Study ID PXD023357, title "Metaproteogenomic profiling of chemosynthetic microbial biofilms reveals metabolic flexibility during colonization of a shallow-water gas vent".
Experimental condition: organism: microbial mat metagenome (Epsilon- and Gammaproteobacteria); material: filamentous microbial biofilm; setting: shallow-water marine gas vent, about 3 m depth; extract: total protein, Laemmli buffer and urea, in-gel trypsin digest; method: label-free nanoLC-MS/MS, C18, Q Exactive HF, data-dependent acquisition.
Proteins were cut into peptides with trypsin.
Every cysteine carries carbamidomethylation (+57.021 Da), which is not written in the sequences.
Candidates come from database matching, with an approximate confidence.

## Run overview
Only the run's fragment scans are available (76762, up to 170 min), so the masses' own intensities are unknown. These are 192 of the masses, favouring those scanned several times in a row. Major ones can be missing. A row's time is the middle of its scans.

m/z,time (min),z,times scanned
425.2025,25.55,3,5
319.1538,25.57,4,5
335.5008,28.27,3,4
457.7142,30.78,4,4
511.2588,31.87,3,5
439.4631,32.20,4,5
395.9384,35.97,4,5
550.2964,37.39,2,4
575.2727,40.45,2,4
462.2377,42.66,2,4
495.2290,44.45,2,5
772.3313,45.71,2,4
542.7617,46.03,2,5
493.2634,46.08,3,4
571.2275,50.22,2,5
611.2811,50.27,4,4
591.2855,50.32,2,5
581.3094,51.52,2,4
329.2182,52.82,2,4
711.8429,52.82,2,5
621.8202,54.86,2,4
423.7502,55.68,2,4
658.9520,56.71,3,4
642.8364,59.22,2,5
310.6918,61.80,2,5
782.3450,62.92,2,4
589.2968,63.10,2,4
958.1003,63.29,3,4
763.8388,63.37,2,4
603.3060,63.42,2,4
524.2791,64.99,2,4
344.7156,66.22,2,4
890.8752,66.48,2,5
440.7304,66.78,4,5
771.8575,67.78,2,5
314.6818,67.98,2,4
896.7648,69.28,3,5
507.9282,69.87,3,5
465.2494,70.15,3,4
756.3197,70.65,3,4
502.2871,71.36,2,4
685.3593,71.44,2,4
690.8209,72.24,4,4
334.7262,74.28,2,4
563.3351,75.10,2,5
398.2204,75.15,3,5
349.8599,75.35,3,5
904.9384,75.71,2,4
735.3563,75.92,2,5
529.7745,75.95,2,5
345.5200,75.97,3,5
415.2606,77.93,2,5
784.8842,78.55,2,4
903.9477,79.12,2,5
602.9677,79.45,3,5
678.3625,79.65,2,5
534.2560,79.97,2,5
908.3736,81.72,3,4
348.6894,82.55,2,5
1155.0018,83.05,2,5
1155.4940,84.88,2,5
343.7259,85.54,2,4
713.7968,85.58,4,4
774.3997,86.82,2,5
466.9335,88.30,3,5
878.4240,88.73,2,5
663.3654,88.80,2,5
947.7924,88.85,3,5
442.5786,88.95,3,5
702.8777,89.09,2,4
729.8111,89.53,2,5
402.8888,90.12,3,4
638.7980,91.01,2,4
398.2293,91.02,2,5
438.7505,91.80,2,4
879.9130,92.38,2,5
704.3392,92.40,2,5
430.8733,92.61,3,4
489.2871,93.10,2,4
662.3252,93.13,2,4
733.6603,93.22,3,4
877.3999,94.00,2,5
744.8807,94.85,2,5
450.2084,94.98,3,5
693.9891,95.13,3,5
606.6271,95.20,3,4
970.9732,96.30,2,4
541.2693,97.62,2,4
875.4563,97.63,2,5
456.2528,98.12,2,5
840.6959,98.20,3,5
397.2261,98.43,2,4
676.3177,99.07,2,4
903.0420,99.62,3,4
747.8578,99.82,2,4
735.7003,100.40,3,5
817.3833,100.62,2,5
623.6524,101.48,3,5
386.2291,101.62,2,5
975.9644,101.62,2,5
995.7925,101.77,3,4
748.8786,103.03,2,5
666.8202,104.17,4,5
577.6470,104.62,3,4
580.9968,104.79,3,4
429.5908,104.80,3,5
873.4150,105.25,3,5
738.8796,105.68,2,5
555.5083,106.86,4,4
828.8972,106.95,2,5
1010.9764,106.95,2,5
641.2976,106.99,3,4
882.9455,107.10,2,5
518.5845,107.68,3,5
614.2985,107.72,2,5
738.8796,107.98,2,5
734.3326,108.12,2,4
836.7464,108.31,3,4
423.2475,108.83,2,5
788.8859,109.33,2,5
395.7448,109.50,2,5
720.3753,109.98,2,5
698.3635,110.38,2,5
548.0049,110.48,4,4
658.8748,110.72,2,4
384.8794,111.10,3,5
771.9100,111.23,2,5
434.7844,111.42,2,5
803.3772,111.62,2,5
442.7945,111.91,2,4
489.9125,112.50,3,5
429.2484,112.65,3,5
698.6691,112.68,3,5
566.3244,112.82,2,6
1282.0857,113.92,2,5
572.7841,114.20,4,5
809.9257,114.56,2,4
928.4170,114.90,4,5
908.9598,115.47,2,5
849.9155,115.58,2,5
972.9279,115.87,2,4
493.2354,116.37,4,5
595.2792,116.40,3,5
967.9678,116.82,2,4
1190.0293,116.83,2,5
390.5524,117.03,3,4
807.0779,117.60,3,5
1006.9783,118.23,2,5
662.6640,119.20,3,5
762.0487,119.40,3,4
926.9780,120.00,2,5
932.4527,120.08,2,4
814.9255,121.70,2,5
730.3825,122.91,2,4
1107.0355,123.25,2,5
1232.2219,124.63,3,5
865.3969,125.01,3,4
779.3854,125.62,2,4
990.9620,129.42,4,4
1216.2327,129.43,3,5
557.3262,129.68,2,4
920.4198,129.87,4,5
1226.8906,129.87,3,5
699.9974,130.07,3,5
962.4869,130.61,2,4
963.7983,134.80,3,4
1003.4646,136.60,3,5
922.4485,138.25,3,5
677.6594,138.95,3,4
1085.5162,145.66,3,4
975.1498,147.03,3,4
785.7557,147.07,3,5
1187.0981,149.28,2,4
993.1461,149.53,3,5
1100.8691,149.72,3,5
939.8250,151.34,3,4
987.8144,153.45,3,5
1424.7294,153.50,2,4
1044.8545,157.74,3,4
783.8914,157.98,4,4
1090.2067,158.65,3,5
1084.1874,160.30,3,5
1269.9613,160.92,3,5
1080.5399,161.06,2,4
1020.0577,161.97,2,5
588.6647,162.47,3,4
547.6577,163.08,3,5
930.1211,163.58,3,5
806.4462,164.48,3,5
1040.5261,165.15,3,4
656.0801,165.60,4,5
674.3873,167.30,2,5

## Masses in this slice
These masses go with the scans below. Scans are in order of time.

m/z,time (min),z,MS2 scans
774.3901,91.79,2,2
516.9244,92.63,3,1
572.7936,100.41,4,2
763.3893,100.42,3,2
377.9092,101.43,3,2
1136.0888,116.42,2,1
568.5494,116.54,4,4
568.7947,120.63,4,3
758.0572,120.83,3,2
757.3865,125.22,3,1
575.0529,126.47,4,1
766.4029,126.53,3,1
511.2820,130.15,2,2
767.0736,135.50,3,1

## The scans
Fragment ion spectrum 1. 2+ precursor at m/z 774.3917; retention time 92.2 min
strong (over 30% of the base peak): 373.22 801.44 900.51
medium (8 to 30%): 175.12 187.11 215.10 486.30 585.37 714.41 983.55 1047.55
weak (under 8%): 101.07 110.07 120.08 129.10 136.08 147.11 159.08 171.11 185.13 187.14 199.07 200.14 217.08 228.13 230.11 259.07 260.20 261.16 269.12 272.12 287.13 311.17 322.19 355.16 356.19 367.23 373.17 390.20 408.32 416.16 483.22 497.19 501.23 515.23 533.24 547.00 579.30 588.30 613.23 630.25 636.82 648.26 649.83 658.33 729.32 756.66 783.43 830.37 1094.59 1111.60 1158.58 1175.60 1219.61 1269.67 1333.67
Best candidate: DVGTQM(+15.99)VSEVIPTR
Reliability: confident
Peak annotations: 101.07 (imm(Q)) | 159.08 (int. GT) | 175.12 (y1) | 187.11 (a2) | 199.07 (int. SE-H2O) | 215.10 (b2) | 217.08 (int. SE) | 230.11 (int. TQ) | 269.12 (int. GTQ-H2O) | 272.12 (b3) | 287.13 (int. GTQ) | 355.16 (b4-H2O) | 356.19 (y3-NH3) | 373.17 (b4) | 373.22 (y3) | 483.22 (b5-H2O) | 486.30 (y4) | 501.23 (b5) | 579.30 (y10-H2O^2+) | 585.37 (y5) | 588.30 (y10^2+) | 630.25 (b6-H2O) | 648.26 (b6) | 658.33 (y12-H2O^2+) | 714.41 (y6) | 729.32 (b7-H2O) | 783.43 (y7-H2O) | 801.44 (y7) | 900.51 (y8) | 983.55 (y9-CH4SO) | 1047.55 (y9) | 1111.60 (y10-CH4SO) | 1158.58 (y10-NH3) | 1175.60 (y10) | 1269.67 (y12-CH4SO) | 1333.67 (y12)

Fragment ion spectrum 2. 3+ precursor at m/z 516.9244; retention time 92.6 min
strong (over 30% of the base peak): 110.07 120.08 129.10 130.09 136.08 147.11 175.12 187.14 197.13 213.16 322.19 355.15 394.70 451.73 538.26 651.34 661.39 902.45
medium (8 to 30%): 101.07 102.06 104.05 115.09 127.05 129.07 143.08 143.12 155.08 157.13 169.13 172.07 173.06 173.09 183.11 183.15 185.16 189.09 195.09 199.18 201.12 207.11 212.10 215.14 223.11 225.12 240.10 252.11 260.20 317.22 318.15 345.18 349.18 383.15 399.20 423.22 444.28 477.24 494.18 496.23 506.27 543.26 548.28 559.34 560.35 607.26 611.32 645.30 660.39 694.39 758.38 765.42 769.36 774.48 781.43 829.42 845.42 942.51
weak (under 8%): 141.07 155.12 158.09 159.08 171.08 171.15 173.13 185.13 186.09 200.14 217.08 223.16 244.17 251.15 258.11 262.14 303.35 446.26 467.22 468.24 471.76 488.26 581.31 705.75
Best candidate: AAMM(+31.99)GLLALM(+15.99)VHDK
Reliability: tentative
Not ruled out: AAM(+31.99)MGLLALM(+15.99)VHDK - doubtful
The peaks do not settle the modification site.
Peak annotations for the first candidate: 104.05 (imm(M)) | 110.07 (imm(H)) | 115.09 (a2) | 129.10 (y1-H2O) | 130.09 (y1-NH3) | 143.08 (b2) | 147.11 (y1) | 262.14 (y2) | 399.20 (y3) | 471.76 (y8^2+) | 494.18 (b5) | 581.31 (y5-CH4SO) | 607.26 (b6) | 645.30 (y5) | 694.39 (y6-CH4SO) | 758.38 (y6) | 765.42 (y7-CH4SO) | 829.42 (y7) | 942.51 (y8)

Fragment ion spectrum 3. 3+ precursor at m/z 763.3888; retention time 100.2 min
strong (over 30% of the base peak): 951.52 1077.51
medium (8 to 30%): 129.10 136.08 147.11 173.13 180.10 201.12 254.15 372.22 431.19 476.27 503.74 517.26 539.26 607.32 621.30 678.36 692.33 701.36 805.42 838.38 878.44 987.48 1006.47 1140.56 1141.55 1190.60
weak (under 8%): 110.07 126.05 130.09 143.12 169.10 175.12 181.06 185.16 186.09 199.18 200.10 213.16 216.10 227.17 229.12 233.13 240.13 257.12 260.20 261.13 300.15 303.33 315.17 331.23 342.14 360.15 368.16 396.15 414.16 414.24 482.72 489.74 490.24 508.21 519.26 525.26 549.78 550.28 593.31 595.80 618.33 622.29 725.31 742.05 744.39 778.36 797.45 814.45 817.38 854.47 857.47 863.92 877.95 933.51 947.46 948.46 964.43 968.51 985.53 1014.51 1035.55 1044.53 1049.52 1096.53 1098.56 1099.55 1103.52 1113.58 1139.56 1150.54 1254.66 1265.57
Best candidate: IN(+0.98)AVAHACPAALM(+15.99)PGSEHLALK
Reliability: confident
Peak annotations: 110.07 (imm(H)) | 129.10 (y1-H2O) | 130.09 (y1-NH3) | 147.11 (y1) | 169.10 (int. PA) | 201.12 (a2) | 229.12 (b2) | 233.13 (int. LM(+15.99)-CO) | 240.13 (int. PAA) | 260.20 (y2) | 261.13 (int. LM(+15.99)) | 300.15 (b3) | 331.23 (y3) | 476.27 (y9^2+) | 503.74 (b10^2+) | 508.21 (int. PGSEH) | 539.26 (b11^2+) | 549.78 (y10^2+) | 550.28 (y10^2+ isotope) | 595.80 (b12^2+) | 607.32 (b6) | 621.30 (int. PGSEHL) | 678.36 (b7) | 742.05 (parent-CH4SO^3+) | 797.45 (y7) | 838.38 (b8) | 854.47 (y8) | 933.51 (y9-H2O) | 951.52 (y9) | 1006.47 (b10) | 1049.52 (a11) | 1077.51 (b11) | 1098.56 (y10) | 1190.60 (b12)

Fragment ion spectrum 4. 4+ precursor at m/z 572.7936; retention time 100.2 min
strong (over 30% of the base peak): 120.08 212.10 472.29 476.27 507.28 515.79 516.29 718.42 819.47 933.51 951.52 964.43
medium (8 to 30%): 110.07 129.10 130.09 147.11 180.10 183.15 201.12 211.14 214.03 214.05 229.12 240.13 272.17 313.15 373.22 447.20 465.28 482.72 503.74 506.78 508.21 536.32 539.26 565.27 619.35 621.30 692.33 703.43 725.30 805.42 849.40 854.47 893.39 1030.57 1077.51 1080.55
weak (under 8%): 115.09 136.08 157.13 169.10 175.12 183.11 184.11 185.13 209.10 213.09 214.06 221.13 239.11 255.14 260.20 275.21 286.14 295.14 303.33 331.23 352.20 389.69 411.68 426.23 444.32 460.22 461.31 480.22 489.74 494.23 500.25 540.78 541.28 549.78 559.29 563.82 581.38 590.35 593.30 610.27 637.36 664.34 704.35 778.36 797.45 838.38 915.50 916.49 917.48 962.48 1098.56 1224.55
The same neutral mass as scan 3, in a different charge state and at about the same time. Shared peaks include scan 3's y2, y3, y7, y8, y9, y9^2+, y10 and y10^2+.
Best candidate: IN(+0.98)AVAHACPAALM(+15.99)PGSEHLALK
Reliability: confident
Peak annotations: 110.07 (imm(H)) | 129.10 (y1-H2O) | 130.09 (y1-NH3) | 147.11 (y1) | 201.12 (a2) | 229.12 (b2) | 240.13 (int. PAA) | 260.20 (y2) | 286.14 (int. N(+0.98)AV) | 331.23 (y3) | 444.32 (y4) | 476.27 (y9^2+) | 500.25 (int. PAALM(+15.99)) | 503.74 (b10^2+) | 508.21 (int. PGSEH) | 539.26 (b11^2+) | 540.78 (y10-H2O^2+) | 541.28 (y10-H2O^2+ isotope) | 549.78 (y10^2+) | 581.38 (y5) | 621.30 (int. PGSEHL) | 797.45 (y7) | 838.38 (b8) | 854.47 (y8) | 933.51 (y9-H2O) | 951.52 (y9) | 1077.51 (b11) | 1080.55 (y10-H2O) | 1098.56 (y10)

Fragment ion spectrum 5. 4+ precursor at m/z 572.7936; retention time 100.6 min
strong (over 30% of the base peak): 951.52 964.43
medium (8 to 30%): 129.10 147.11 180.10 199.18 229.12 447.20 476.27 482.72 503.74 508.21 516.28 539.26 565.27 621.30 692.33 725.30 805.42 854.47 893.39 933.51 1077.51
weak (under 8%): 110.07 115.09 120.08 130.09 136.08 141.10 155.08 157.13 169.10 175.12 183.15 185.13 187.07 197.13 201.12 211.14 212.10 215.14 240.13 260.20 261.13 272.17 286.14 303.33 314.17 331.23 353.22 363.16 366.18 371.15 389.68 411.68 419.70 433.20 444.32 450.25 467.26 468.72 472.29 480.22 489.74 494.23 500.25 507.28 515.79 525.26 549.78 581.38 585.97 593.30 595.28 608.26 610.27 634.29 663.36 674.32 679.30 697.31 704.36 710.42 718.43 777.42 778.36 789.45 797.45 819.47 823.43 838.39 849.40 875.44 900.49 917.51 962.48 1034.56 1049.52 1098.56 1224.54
The same precursor as scan 4 and at about the same time. Recurring here: that scan's y4, y5, y7, y8, y9, y9^2+, y10 and y10^2+.
Best candidate: IN(+0.98)AVAHACPAALM(+15.99)PGSEHLALK
Reliability: confident
Peak annotations: 110.07 (imm(H)) | 129.10 (y1-H2O) | 130.09 (y1-NH3) | 147.11 (y1) | 201.12 (a2) | 229.12 (b2) | 240.13 (int. PAA) | 260.20 (y2) | 286.14 (int. N(+0.98)AV) | 331.23 (y3) | 353.22 (int. PAAL) | 371.15 (int. PGSE) | 419.70 (b8^2+) | 444.32 (y4) | 467.26 (y9-H2O^2+) | 476.27 (y9^2+) | 500.25 (int. PAALM(+15.99)) | 503.74 (b10^2+) | 508.21 (int. PGSEH) | 539.26 (b11^2+) | 549.78 (y10^2+) | 581.38 (y5) | 621.30 (int. PGSEHL) | 710.42 (y6) | 797.45 (y7) | 838.39 (b8) | 854.47 (y8) | 933.51 (y9-H2O) | 951.52 (y9) | 1034.56 (y10-CH4SO) | 1049.52 (a11) | 1077.51 (b11) | 1098.56 (y10)

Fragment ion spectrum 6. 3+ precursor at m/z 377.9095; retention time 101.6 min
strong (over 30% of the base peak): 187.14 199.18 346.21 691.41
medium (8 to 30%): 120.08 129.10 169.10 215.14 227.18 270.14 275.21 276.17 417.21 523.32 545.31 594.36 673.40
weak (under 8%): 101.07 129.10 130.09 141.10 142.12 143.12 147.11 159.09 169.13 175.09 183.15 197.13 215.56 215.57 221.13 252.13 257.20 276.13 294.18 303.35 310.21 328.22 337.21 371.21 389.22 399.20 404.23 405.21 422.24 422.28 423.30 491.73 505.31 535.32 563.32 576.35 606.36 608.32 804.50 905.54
Best candidate: LITIPATFKK
Reliability: leaning
Not ruled out: LLTIPATFKK - doubtful
The sequence fits with Ile and with Leu.
Peak annotations for the first candidate: 120.08 (imm(F)) | 129.10 (y1-H2O) | 130.09 (y1-NH3) | 141.10 (int. PA-CO) | 147.11 (y1) | 169.10 (int. PA) | 187.14 (int. IT-CO) | 197.13 (int. IT-H2O) | 199.18 (a2) | 215.14 (int. IT) | 227.18 (b2) | 252.13 (int. PAT-H2O) | 257.20 (y2-H2O) | 270.14 (int. PAT) | 275.21 (y2) | 276.17 (int. FK) | 310.21 (b3-H2O) | 328.22 (b3) | 337.21 (y6-H2O^2+) | 346.21 (y6^2+) | 417.21 (int. PATF) | 422.28 (y3) | 423.30 (b4-H2O) | 505.31 (y4-H2O) | 523.32 (y4) | 545.31 (int. PATFK) | 576.35 (y5-H2O) | 594.36 (y5) | 673.40 (y6-H2O) | 691.41 (y6) | 804.50 (y7) | 905.54 (y8)

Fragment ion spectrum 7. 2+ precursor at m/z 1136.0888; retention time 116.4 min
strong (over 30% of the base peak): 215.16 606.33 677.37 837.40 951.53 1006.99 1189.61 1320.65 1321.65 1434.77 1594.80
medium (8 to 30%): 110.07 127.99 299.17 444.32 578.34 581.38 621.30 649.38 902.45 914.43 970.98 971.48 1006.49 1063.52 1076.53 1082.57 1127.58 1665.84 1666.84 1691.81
Relative to scan 4, the neutral mass is about 16.98 Da lighter. Shared peaks include scan 4's y4, y5 and y9.
Best candidate: INAVAHACPAALMPGSEHLALK
Reliability: confident
Peak annotations: 110.07 (imm(H)) | 299.17 (b3) | 444.32 (y4) | 578.34 (a6) | 581.38 (y5) | 606.33 (b6) | 621.30 (int. PGSEHL) | 649.38 (a7) | 677.37 (b7) | 837.40 (b8) | 914.43 (b18^2+) | 951.53 (y9) | 970.98 (b19^2+) | 971.48 (b19^2+ isotope) | 1006.49 (b20^2+) | 1006.99 (b20^2+ isotope) | 1076.53 (b11) | 1082.57 (y10) | 1127.58 (parent-NH3^2+) | 1189.61 (b12) | 1320.65 (b13) | 1321.65 (b13 isotope) | 1434.77 (y14) | 1594.80 (y15) | 1665.84 (y16) | 1666.84 (y16 isotope)

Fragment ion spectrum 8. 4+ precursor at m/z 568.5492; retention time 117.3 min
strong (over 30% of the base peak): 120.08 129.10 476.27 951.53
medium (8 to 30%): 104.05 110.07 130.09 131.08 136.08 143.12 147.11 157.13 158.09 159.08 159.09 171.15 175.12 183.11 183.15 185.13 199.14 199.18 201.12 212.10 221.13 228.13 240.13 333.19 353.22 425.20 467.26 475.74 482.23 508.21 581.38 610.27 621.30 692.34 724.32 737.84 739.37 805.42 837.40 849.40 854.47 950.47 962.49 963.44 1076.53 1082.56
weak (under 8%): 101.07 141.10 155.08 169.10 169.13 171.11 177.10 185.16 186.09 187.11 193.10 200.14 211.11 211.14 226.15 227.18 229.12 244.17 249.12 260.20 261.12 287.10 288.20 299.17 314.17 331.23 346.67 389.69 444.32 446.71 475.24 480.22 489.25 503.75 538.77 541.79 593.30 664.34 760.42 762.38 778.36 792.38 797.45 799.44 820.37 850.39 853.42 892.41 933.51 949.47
Same neutral mass as scan 7, at another charge. The peaks in common include scan 7's b3, b8, b11, y4, y5, y9 and y10.
Best candidate: INAVAHACPAALMPGSEHLALK
Reliability: confident
Peak annotations: 104.05 (imm(M)) | 110.07 (imm(H)) | 129.10 (y1-H2O) | 130.09 (y1-NH3) | 147.11 (y1) | 200.14 (a2) | 211.11 (b2-NH3) | 228.13 (b2) | 240.13 (int. PAA) | 260.20 (y2) | 299.17 (b3) | 331.23 (y3) | 353.22 (int. PAAL) | 444.32 (y4) | 467.26 (y9-H2O^2+) | 476.27 (y9^2+) | 508.21 (int. PGSEH) | 538.77 (b11^2+) | 541.79 (y10^2+) | 581.38 (y5) | 621.30 (int. PGSEHL) | 797.45 (y7) | 820.37 (b8-NH3) | 837.40 (b8) | 854.47 (y8) | 933.51 (y9-H2O) | 951.53 (y9) | 1076.53 (b11) | 1082.56 (y10)

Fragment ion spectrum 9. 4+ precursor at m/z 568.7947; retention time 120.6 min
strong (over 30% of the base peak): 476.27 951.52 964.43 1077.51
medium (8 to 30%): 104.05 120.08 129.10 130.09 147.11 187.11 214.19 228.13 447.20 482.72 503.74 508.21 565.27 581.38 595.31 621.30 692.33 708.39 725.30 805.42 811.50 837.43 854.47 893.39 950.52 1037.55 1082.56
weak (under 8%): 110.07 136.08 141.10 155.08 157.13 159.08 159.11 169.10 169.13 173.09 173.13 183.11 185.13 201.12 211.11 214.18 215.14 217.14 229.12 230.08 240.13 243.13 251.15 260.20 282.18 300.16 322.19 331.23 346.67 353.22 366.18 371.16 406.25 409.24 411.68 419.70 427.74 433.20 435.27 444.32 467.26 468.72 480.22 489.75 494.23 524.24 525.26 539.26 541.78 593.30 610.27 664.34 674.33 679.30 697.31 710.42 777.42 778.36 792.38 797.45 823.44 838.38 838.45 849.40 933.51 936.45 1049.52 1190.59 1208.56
Relative to scan 8, the neutral mass is about 0.98 Da heavier. Recurring here: that scan's y4, y5, y7, y8, y9, y9^2+, y10 and y10^2+. Moved by the same mass, divided by the ion's charge: that scan's b2 to 229.12, b3 to 300.16, b8 to 838.38, b11 to 1077.51, b11^2+ to 539.26.
Best candidate: IN(+0.98)AVAHACPAALMPGSEHLALK
Reliability: fairly confident
Peak annotations: 104.05 (imm(M)) | 110.07 (imm(H)) | 129.10 (y1-H2O) | 130.09 (y1-NH3) | 141.10 (int. PA-CO) | 147.11 (y1) | 155.08 (int. PG) | 157.13 (int. AL-CO) | 169.10 (int. PA) | 185.13 (int. AL) | 201.12 (a2) | 211.11 (b2-H2O) | 229.12 (b2) | 240.13 (int. PAA) | 251.15 (int. HL) | 260.20 (y2) | 300.16 (b3) | 322.19 (int. HLA) | 331.23 (y3) | 353.22 (int. PAAL) | 371.16 (int. PGSE) | 419.70 (b8^2+) | 427.74 (y8^2+) | 435.27 (int. HLAL) | 444.32 (y4) | 467.26 (y9-H2O^2+) | 476.27 (y9^2+) | 503.74 (b10^2+) | 508.21 (int. PGSEH) | 539.26 (b11^2+) | 541.78 (y10^2+) | 581.38 (y5) | 621.30 (int. PGSEHL) | 710.42 (y6) | 797.45 (y7) | 838.38 (b8) | 854.47 (y8) | 933.51 (y9-H2O) | 951.52 (y9) | 1049.52 (a11) | 1077.51 (b11) | 1082.56 (y10) | 1190.59 (b12)

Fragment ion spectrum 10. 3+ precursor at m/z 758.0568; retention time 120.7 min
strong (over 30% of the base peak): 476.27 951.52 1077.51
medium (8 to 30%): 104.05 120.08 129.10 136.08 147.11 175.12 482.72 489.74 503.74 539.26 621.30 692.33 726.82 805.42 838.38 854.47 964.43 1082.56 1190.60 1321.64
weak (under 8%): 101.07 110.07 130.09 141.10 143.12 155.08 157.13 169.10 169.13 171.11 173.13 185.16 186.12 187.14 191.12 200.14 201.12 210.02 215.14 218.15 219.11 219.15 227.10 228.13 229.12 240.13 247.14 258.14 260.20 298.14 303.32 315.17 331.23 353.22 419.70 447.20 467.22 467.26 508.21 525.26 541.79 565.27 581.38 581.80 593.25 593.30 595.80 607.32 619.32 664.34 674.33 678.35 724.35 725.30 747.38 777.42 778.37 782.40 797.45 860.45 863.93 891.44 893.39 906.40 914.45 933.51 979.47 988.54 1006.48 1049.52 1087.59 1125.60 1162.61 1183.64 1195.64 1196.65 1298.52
Same neutral mass as scan 9, at another charge and at about the same time. The peaks in common include scan 9's y3, y5, y7, y8, y9, y9^2+, y10 and y10^2+.
Best candidate: IN(+0.98)AVAHACPAALMPGSEHLALK
Reliability: fairly confident
Peak annotations: 104.05 (imm(M)) | 110.07 (imm(H)) | 129.10 (y1-H2O) | 130.09 (y1-NH3) | 141.10 (int. PA-CO) | 143.12 (int. AV-CO) | 147.11 (y1) | 155.08 (int. PG) | 169.10 (int. PA) | 171.11 (int. AV) | 201.12 (a2) | 229.12 (b2) | 240.13 (int. PAA) | 260.20 (y2) | 331.23 (y3) | 353.22 (int. PAAL) | 419.70 (b8^2+) | 467.22 (int. SEHL) | 467.26 (y9-H2O^2+) | 476.27 (y9^2+) | 503.74 (b10^2+) | 508.21 (int. PGSEH) | 539.26 (b11^2+) | 541.79 (y10^2+) | 581.38 (y5) | 595.80 (b12^2+) | 607.32 (b6) | 621.30 (int. PGSEHL) | 678.35 (b7) | 797.45 (y7) | 838.38 (b8) | 854.47 (y8) | 933.51 (y9-H2O) | 951.52 (y9) | 1006.48 (b10) | 1049.52 (a11) | 1077.51 (b11) | 1082.56 (y10) | 1162.61 (a12) | 1190.60 (b12) | 1195.64 (y11) | 1321.64 (b13)

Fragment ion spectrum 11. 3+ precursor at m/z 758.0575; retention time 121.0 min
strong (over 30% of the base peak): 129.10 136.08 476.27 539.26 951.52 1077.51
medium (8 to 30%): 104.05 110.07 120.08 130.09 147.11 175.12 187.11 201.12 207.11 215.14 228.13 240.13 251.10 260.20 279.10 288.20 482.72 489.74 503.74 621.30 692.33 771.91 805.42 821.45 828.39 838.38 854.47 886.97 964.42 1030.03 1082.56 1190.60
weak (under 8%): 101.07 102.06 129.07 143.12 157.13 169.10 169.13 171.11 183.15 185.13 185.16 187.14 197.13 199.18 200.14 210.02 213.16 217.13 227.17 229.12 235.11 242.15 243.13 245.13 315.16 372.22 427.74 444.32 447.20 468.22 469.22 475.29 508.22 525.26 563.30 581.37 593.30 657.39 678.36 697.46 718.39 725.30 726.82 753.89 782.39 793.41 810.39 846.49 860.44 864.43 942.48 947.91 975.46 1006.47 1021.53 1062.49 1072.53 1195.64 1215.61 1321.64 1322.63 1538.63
The same neutral mass as scan 9, at another charge and at about the same time. Recurring here: scan 9's y2, y4, y5, y8, y8^2+, y9, y9^2+ and y10.
Best candidate: IN(+0.98)AVAHACPAALMPGSEHLALK
Reliability: fairly confident
Peak annotations: 102.06 (imm(E)) | 104.05 (imm(M)) | 110.07 (imm(H)) | 129.10 (y1-H2O) | 130.09 (y1-NH3) | 143.12 (int. AV-CO) | 147.11 (y1) | 157.13 (int. AL-CO) | 169.10 (int. PA) | 171.11 (int. AV) | 185.13 (int. AL) | 201.12 (a2) | 229.12 (b2) | 240.13 (int. PAA) | 242.15 (int. AVA) | 260.20 (y2) | 427.74 (y8^2+) | 444.32 (y4) | 468.22 (b9^2+) | 476.27 (y9^2+) | 503.74 (b10^2+) | 508.22 (int. PGSEH) | 539.26 (b11^2+) | 581.37 (y5) | 621.30 (int. PGSEHL) | 678.36 (b7) | 810.39 (a8) | 838.38 (b8) | 854.47 (y8) | 951.52 (y9) | 1006.47 (b10) | 1077.51 (b11) | 1082.56 (y10) | 1190.60 (b12) | 1195.64 (y11) | 1321.64 (b13)

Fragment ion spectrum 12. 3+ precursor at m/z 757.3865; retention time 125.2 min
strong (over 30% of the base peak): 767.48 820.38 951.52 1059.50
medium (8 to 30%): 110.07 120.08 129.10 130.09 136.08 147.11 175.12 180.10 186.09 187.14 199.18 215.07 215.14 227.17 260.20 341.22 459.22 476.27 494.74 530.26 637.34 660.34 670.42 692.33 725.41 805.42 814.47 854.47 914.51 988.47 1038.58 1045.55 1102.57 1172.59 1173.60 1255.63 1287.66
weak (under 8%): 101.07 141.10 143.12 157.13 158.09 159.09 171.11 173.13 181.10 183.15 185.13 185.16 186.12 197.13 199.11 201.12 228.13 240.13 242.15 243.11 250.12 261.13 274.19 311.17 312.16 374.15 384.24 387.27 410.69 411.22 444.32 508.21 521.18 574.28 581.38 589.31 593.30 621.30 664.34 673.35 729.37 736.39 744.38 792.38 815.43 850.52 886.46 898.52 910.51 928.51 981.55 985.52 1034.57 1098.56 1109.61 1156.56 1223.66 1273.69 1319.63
Best candidate: unidentified

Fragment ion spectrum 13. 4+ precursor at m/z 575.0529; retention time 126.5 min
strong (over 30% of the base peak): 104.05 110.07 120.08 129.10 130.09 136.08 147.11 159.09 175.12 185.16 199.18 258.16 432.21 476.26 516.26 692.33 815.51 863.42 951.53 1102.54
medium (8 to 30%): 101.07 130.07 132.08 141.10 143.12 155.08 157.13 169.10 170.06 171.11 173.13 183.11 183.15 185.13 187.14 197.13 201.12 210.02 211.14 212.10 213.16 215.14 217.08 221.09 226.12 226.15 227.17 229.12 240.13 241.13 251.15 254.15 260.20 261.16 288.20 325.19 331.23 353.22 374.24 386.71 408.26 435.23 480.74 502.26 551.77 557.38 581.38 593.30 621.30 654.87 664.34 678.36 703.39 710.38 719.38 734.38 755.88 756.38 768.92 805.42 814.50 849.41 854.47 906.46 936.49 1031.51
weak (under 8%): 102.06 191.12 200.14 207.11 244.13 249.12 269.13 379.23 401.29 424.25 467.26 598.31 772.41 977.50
Compared with scan 8, this peptide measures about 26.01 Da heavier. Recurring here: scan 8's y1, y2, y3, y5, y8, y9 and y9^2+. Shifted by that mass, divided by the ion's charge: that scan's b2 to 254.15, b3 to 325.19, b8 to 863.42, b11 to 1102.54, b11^2+ to 551.77.
Best candidate: (+26.02)-INAVAHACPAALMPGSEHLALK
Reliability: fairly confident
Peak annotations: 102.06 (imm(E)) | 104.05 (imm(M)) | 110.07 (imm(H)) | 129.10 (y1-H2O) | 130.09 (y1-NH3) | 147.11 (y1) | 226.15 (a2) | 240.13 (int. PAA) | 254.15 (b2) | 260.20 (y2) | 325.19 (b3) | 331.23 (y3) | 353.22 (int. PAAL) | 424.25 (b4) | 432.21 (b8^2+) | 467.26 (y9-H2O^2+) | 476.26 (y9^2+) | 480.74 (b9^2+) | 516.26 (b10^2+) | 551.77 (b11^2+) | 581.38 (y5) | 621.30 (int. PGSEHL) | 703.39 (b7) | 854.47 (y8) | 863.42 (b8) | 951.53 (y9) | 1031.51 (b10) | 1102.54 (b11)

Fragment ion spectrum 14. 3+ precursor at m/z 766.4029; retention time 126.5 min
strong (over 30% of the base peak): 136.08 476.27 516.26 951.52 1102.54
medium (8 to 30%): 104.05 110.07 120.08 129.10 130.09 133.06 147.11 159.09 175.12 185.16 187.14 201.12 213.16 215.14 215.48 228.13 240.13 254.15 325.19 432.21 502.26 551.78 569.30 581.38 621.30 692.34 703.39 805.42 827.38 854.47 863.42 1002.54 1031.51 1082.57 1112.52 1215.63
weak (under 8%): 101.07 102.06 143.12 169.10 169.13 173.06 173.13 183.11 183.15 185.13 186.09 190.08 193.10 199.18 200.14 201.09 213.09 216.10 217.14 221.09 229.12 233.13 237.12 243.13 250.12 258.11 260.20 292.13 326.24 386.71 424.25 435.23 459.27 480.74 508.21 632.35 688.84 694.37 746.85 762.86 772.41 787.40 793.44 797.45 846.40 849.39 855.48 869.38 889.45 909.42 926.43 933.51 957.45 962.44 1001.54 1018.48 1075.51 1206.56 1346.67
The same neutral mass as scan 13, in a different charge state and at about the same time. Recurring here: scan 13's b11, b11^2+, y1, y2, y5, y8, y9 and y9^2+.
Best candidate: (+26.02)-INAVAHACPAALMPGSEHLALK
Reliability: leaning
Peak annotations: 102.06 (imm(E)) | 104.05 (imm(M)) | 110.07 (imm(H)) | 129.10 (y1-H2O) | 130.09 (y1-NH3) | 147.11 (y1) | 169.10 (int. PA) | 185.13 (int. AL) | 186.09 (int. NA) | 237.12 (b2-NH3) | 240.13 (int. PAA) | 254.15 (b2) | 260.20 (y2) | 325.19 (b3) | 424.25 (b4) | 432.21 (b8^2+) | 476.27 (y9^2+) | 480.74 (b9^2+) | 508.21 (int. PGSEH) | 516.26 (b10^2+) | 551.78 (b11^2+) | 581.38 (y5) | 621.30 (int. PGSEHL) | 632.35 (b6) | 703.39 (b7) | 797.45 (y7) | 846.40 (b8-NH3) | 854.47 (y8) | 863.42 (b8) | 933.51 (y9-H2O) | 951.52 (y9) | 1031.51 (b10) | 1082.57 (y10) | 1102.54 (b11) | 1215.63 (b12) | 1346.67 (b13)

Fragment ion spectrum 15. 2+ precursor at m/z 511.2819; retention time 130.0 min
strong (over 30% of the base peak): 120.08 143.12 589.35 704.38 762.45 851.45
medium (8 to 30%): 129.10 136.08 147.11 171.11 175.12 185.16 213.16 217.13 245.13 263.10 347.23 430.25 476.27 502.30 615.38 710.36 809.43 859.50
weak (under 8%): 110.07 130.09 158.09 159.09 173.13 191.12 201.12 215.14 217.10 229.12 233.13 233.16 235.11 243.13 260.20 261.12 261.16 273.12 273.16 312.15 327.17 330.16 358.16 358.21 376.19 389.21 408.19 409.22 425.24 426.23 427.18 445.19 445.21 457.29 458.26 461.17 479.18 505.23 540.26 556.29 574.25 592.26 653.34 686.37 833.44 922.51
Best candidate: GIFDIESIK
Reliability: confident
Peak annotations: 120.08 (imm(F)) | 129.10 (y1-H2O) | 130.09 (y1-NH3) | 143.12 (a2) | 147.11 (y1) | 171.11 (b2) | 173.13 (int. SI-CO) | 201.12 (int. SI) | 215.14 (int. IE-CO) | 229.12 (int. DI) | 233.16 (int. IF-CO) | 235.11 (int. FD-CO) | 243.13 (int. IE) | 260.20 (y2) | 261.16 (int. IF) | 263.10 (int. FD) | 312.15 (int. IES-H2O) | 330.16 (int. IES) | 347.23 (y3) | 358.16 (int. DIE) | 376.19 (int. IFD) | 426.23 (y7^2+) | 445.19 (int. DIES) | 458.26 (y4-H2O) | 476.27 (y4) | 505.23 (int. FDIE) | 589.35 (y5) | 686.37 (y6-H2O) | 704.38 (y6) | 833.44 (y7-H2O) | 851.45 (y7)
Likely co-fragmented peptide: VLVGPFFSR (2+, m/z 511.30): 175.12 (y1) | 213.16 (b2) | 409.22 (y3) | 556.29 (y4) | 653.34 (y5) | 710.36 (y6) | 809.43 (y7) | 922.51 (y8)

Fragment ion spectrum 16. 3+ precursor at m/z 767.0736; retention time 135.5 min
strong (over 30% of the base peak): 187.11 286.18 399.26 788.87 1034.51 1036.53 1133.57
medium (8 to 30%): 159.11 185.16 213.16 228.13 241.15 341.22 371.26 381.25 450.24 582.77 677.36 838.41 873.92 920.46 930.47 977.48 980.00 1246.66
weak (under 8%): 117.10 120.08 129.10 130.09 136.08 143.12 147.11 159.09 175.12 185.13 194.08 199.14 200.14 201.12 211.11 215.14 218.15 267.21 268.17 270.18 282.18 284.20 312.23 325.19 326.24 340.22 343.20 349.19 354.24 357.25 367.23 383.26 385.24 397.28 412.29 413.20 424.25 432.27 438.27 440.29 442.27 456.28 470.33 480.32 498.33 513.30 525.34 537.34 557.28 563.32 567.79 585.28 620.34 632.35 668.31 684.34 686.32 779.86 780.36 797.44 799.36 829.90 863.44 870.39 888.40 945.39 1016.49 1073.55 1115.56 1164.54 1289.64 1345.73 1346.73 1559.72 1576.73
Best candidate: no confident match

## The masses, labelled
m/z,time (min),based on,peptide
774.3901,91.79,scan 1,DVGTQM(+15.99)VSEVIPTR
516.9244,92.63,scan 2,AAMM(+31.99)GLLALM(+15.99)VHDK (site uncertain)
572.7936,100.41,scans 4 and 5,IN(+0.98)AVAHACPAALM(+15.99)PGSEHLALK
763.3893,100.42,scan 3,IN(+0.98)AVAHACPAALM(+15.99)PGSEHLALK
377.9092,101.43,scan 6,LITIPATFKK (I or L uncertain)
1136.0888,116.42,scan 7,INAVAHACPAALMPGSEHLALK
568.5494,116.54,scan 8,INAVAHACPAALMPGSEHLALK
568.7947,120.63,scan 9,IN(+0.98)AVAHACPAALMPGSEHLALK
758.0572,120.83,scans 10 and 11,IN(+0.98)AVAHACPAALMPGSEHLALK
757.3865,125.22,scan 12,unknown
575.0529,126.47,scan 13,(+26.02)-INAVAHACPAALMPGSEHLALK
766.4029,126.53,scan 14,(+26.02)-INAVAHACPAALMPGSEHLALK (uncertain)
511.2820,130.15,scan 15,GIFDIESIK
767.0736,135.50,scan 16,unknown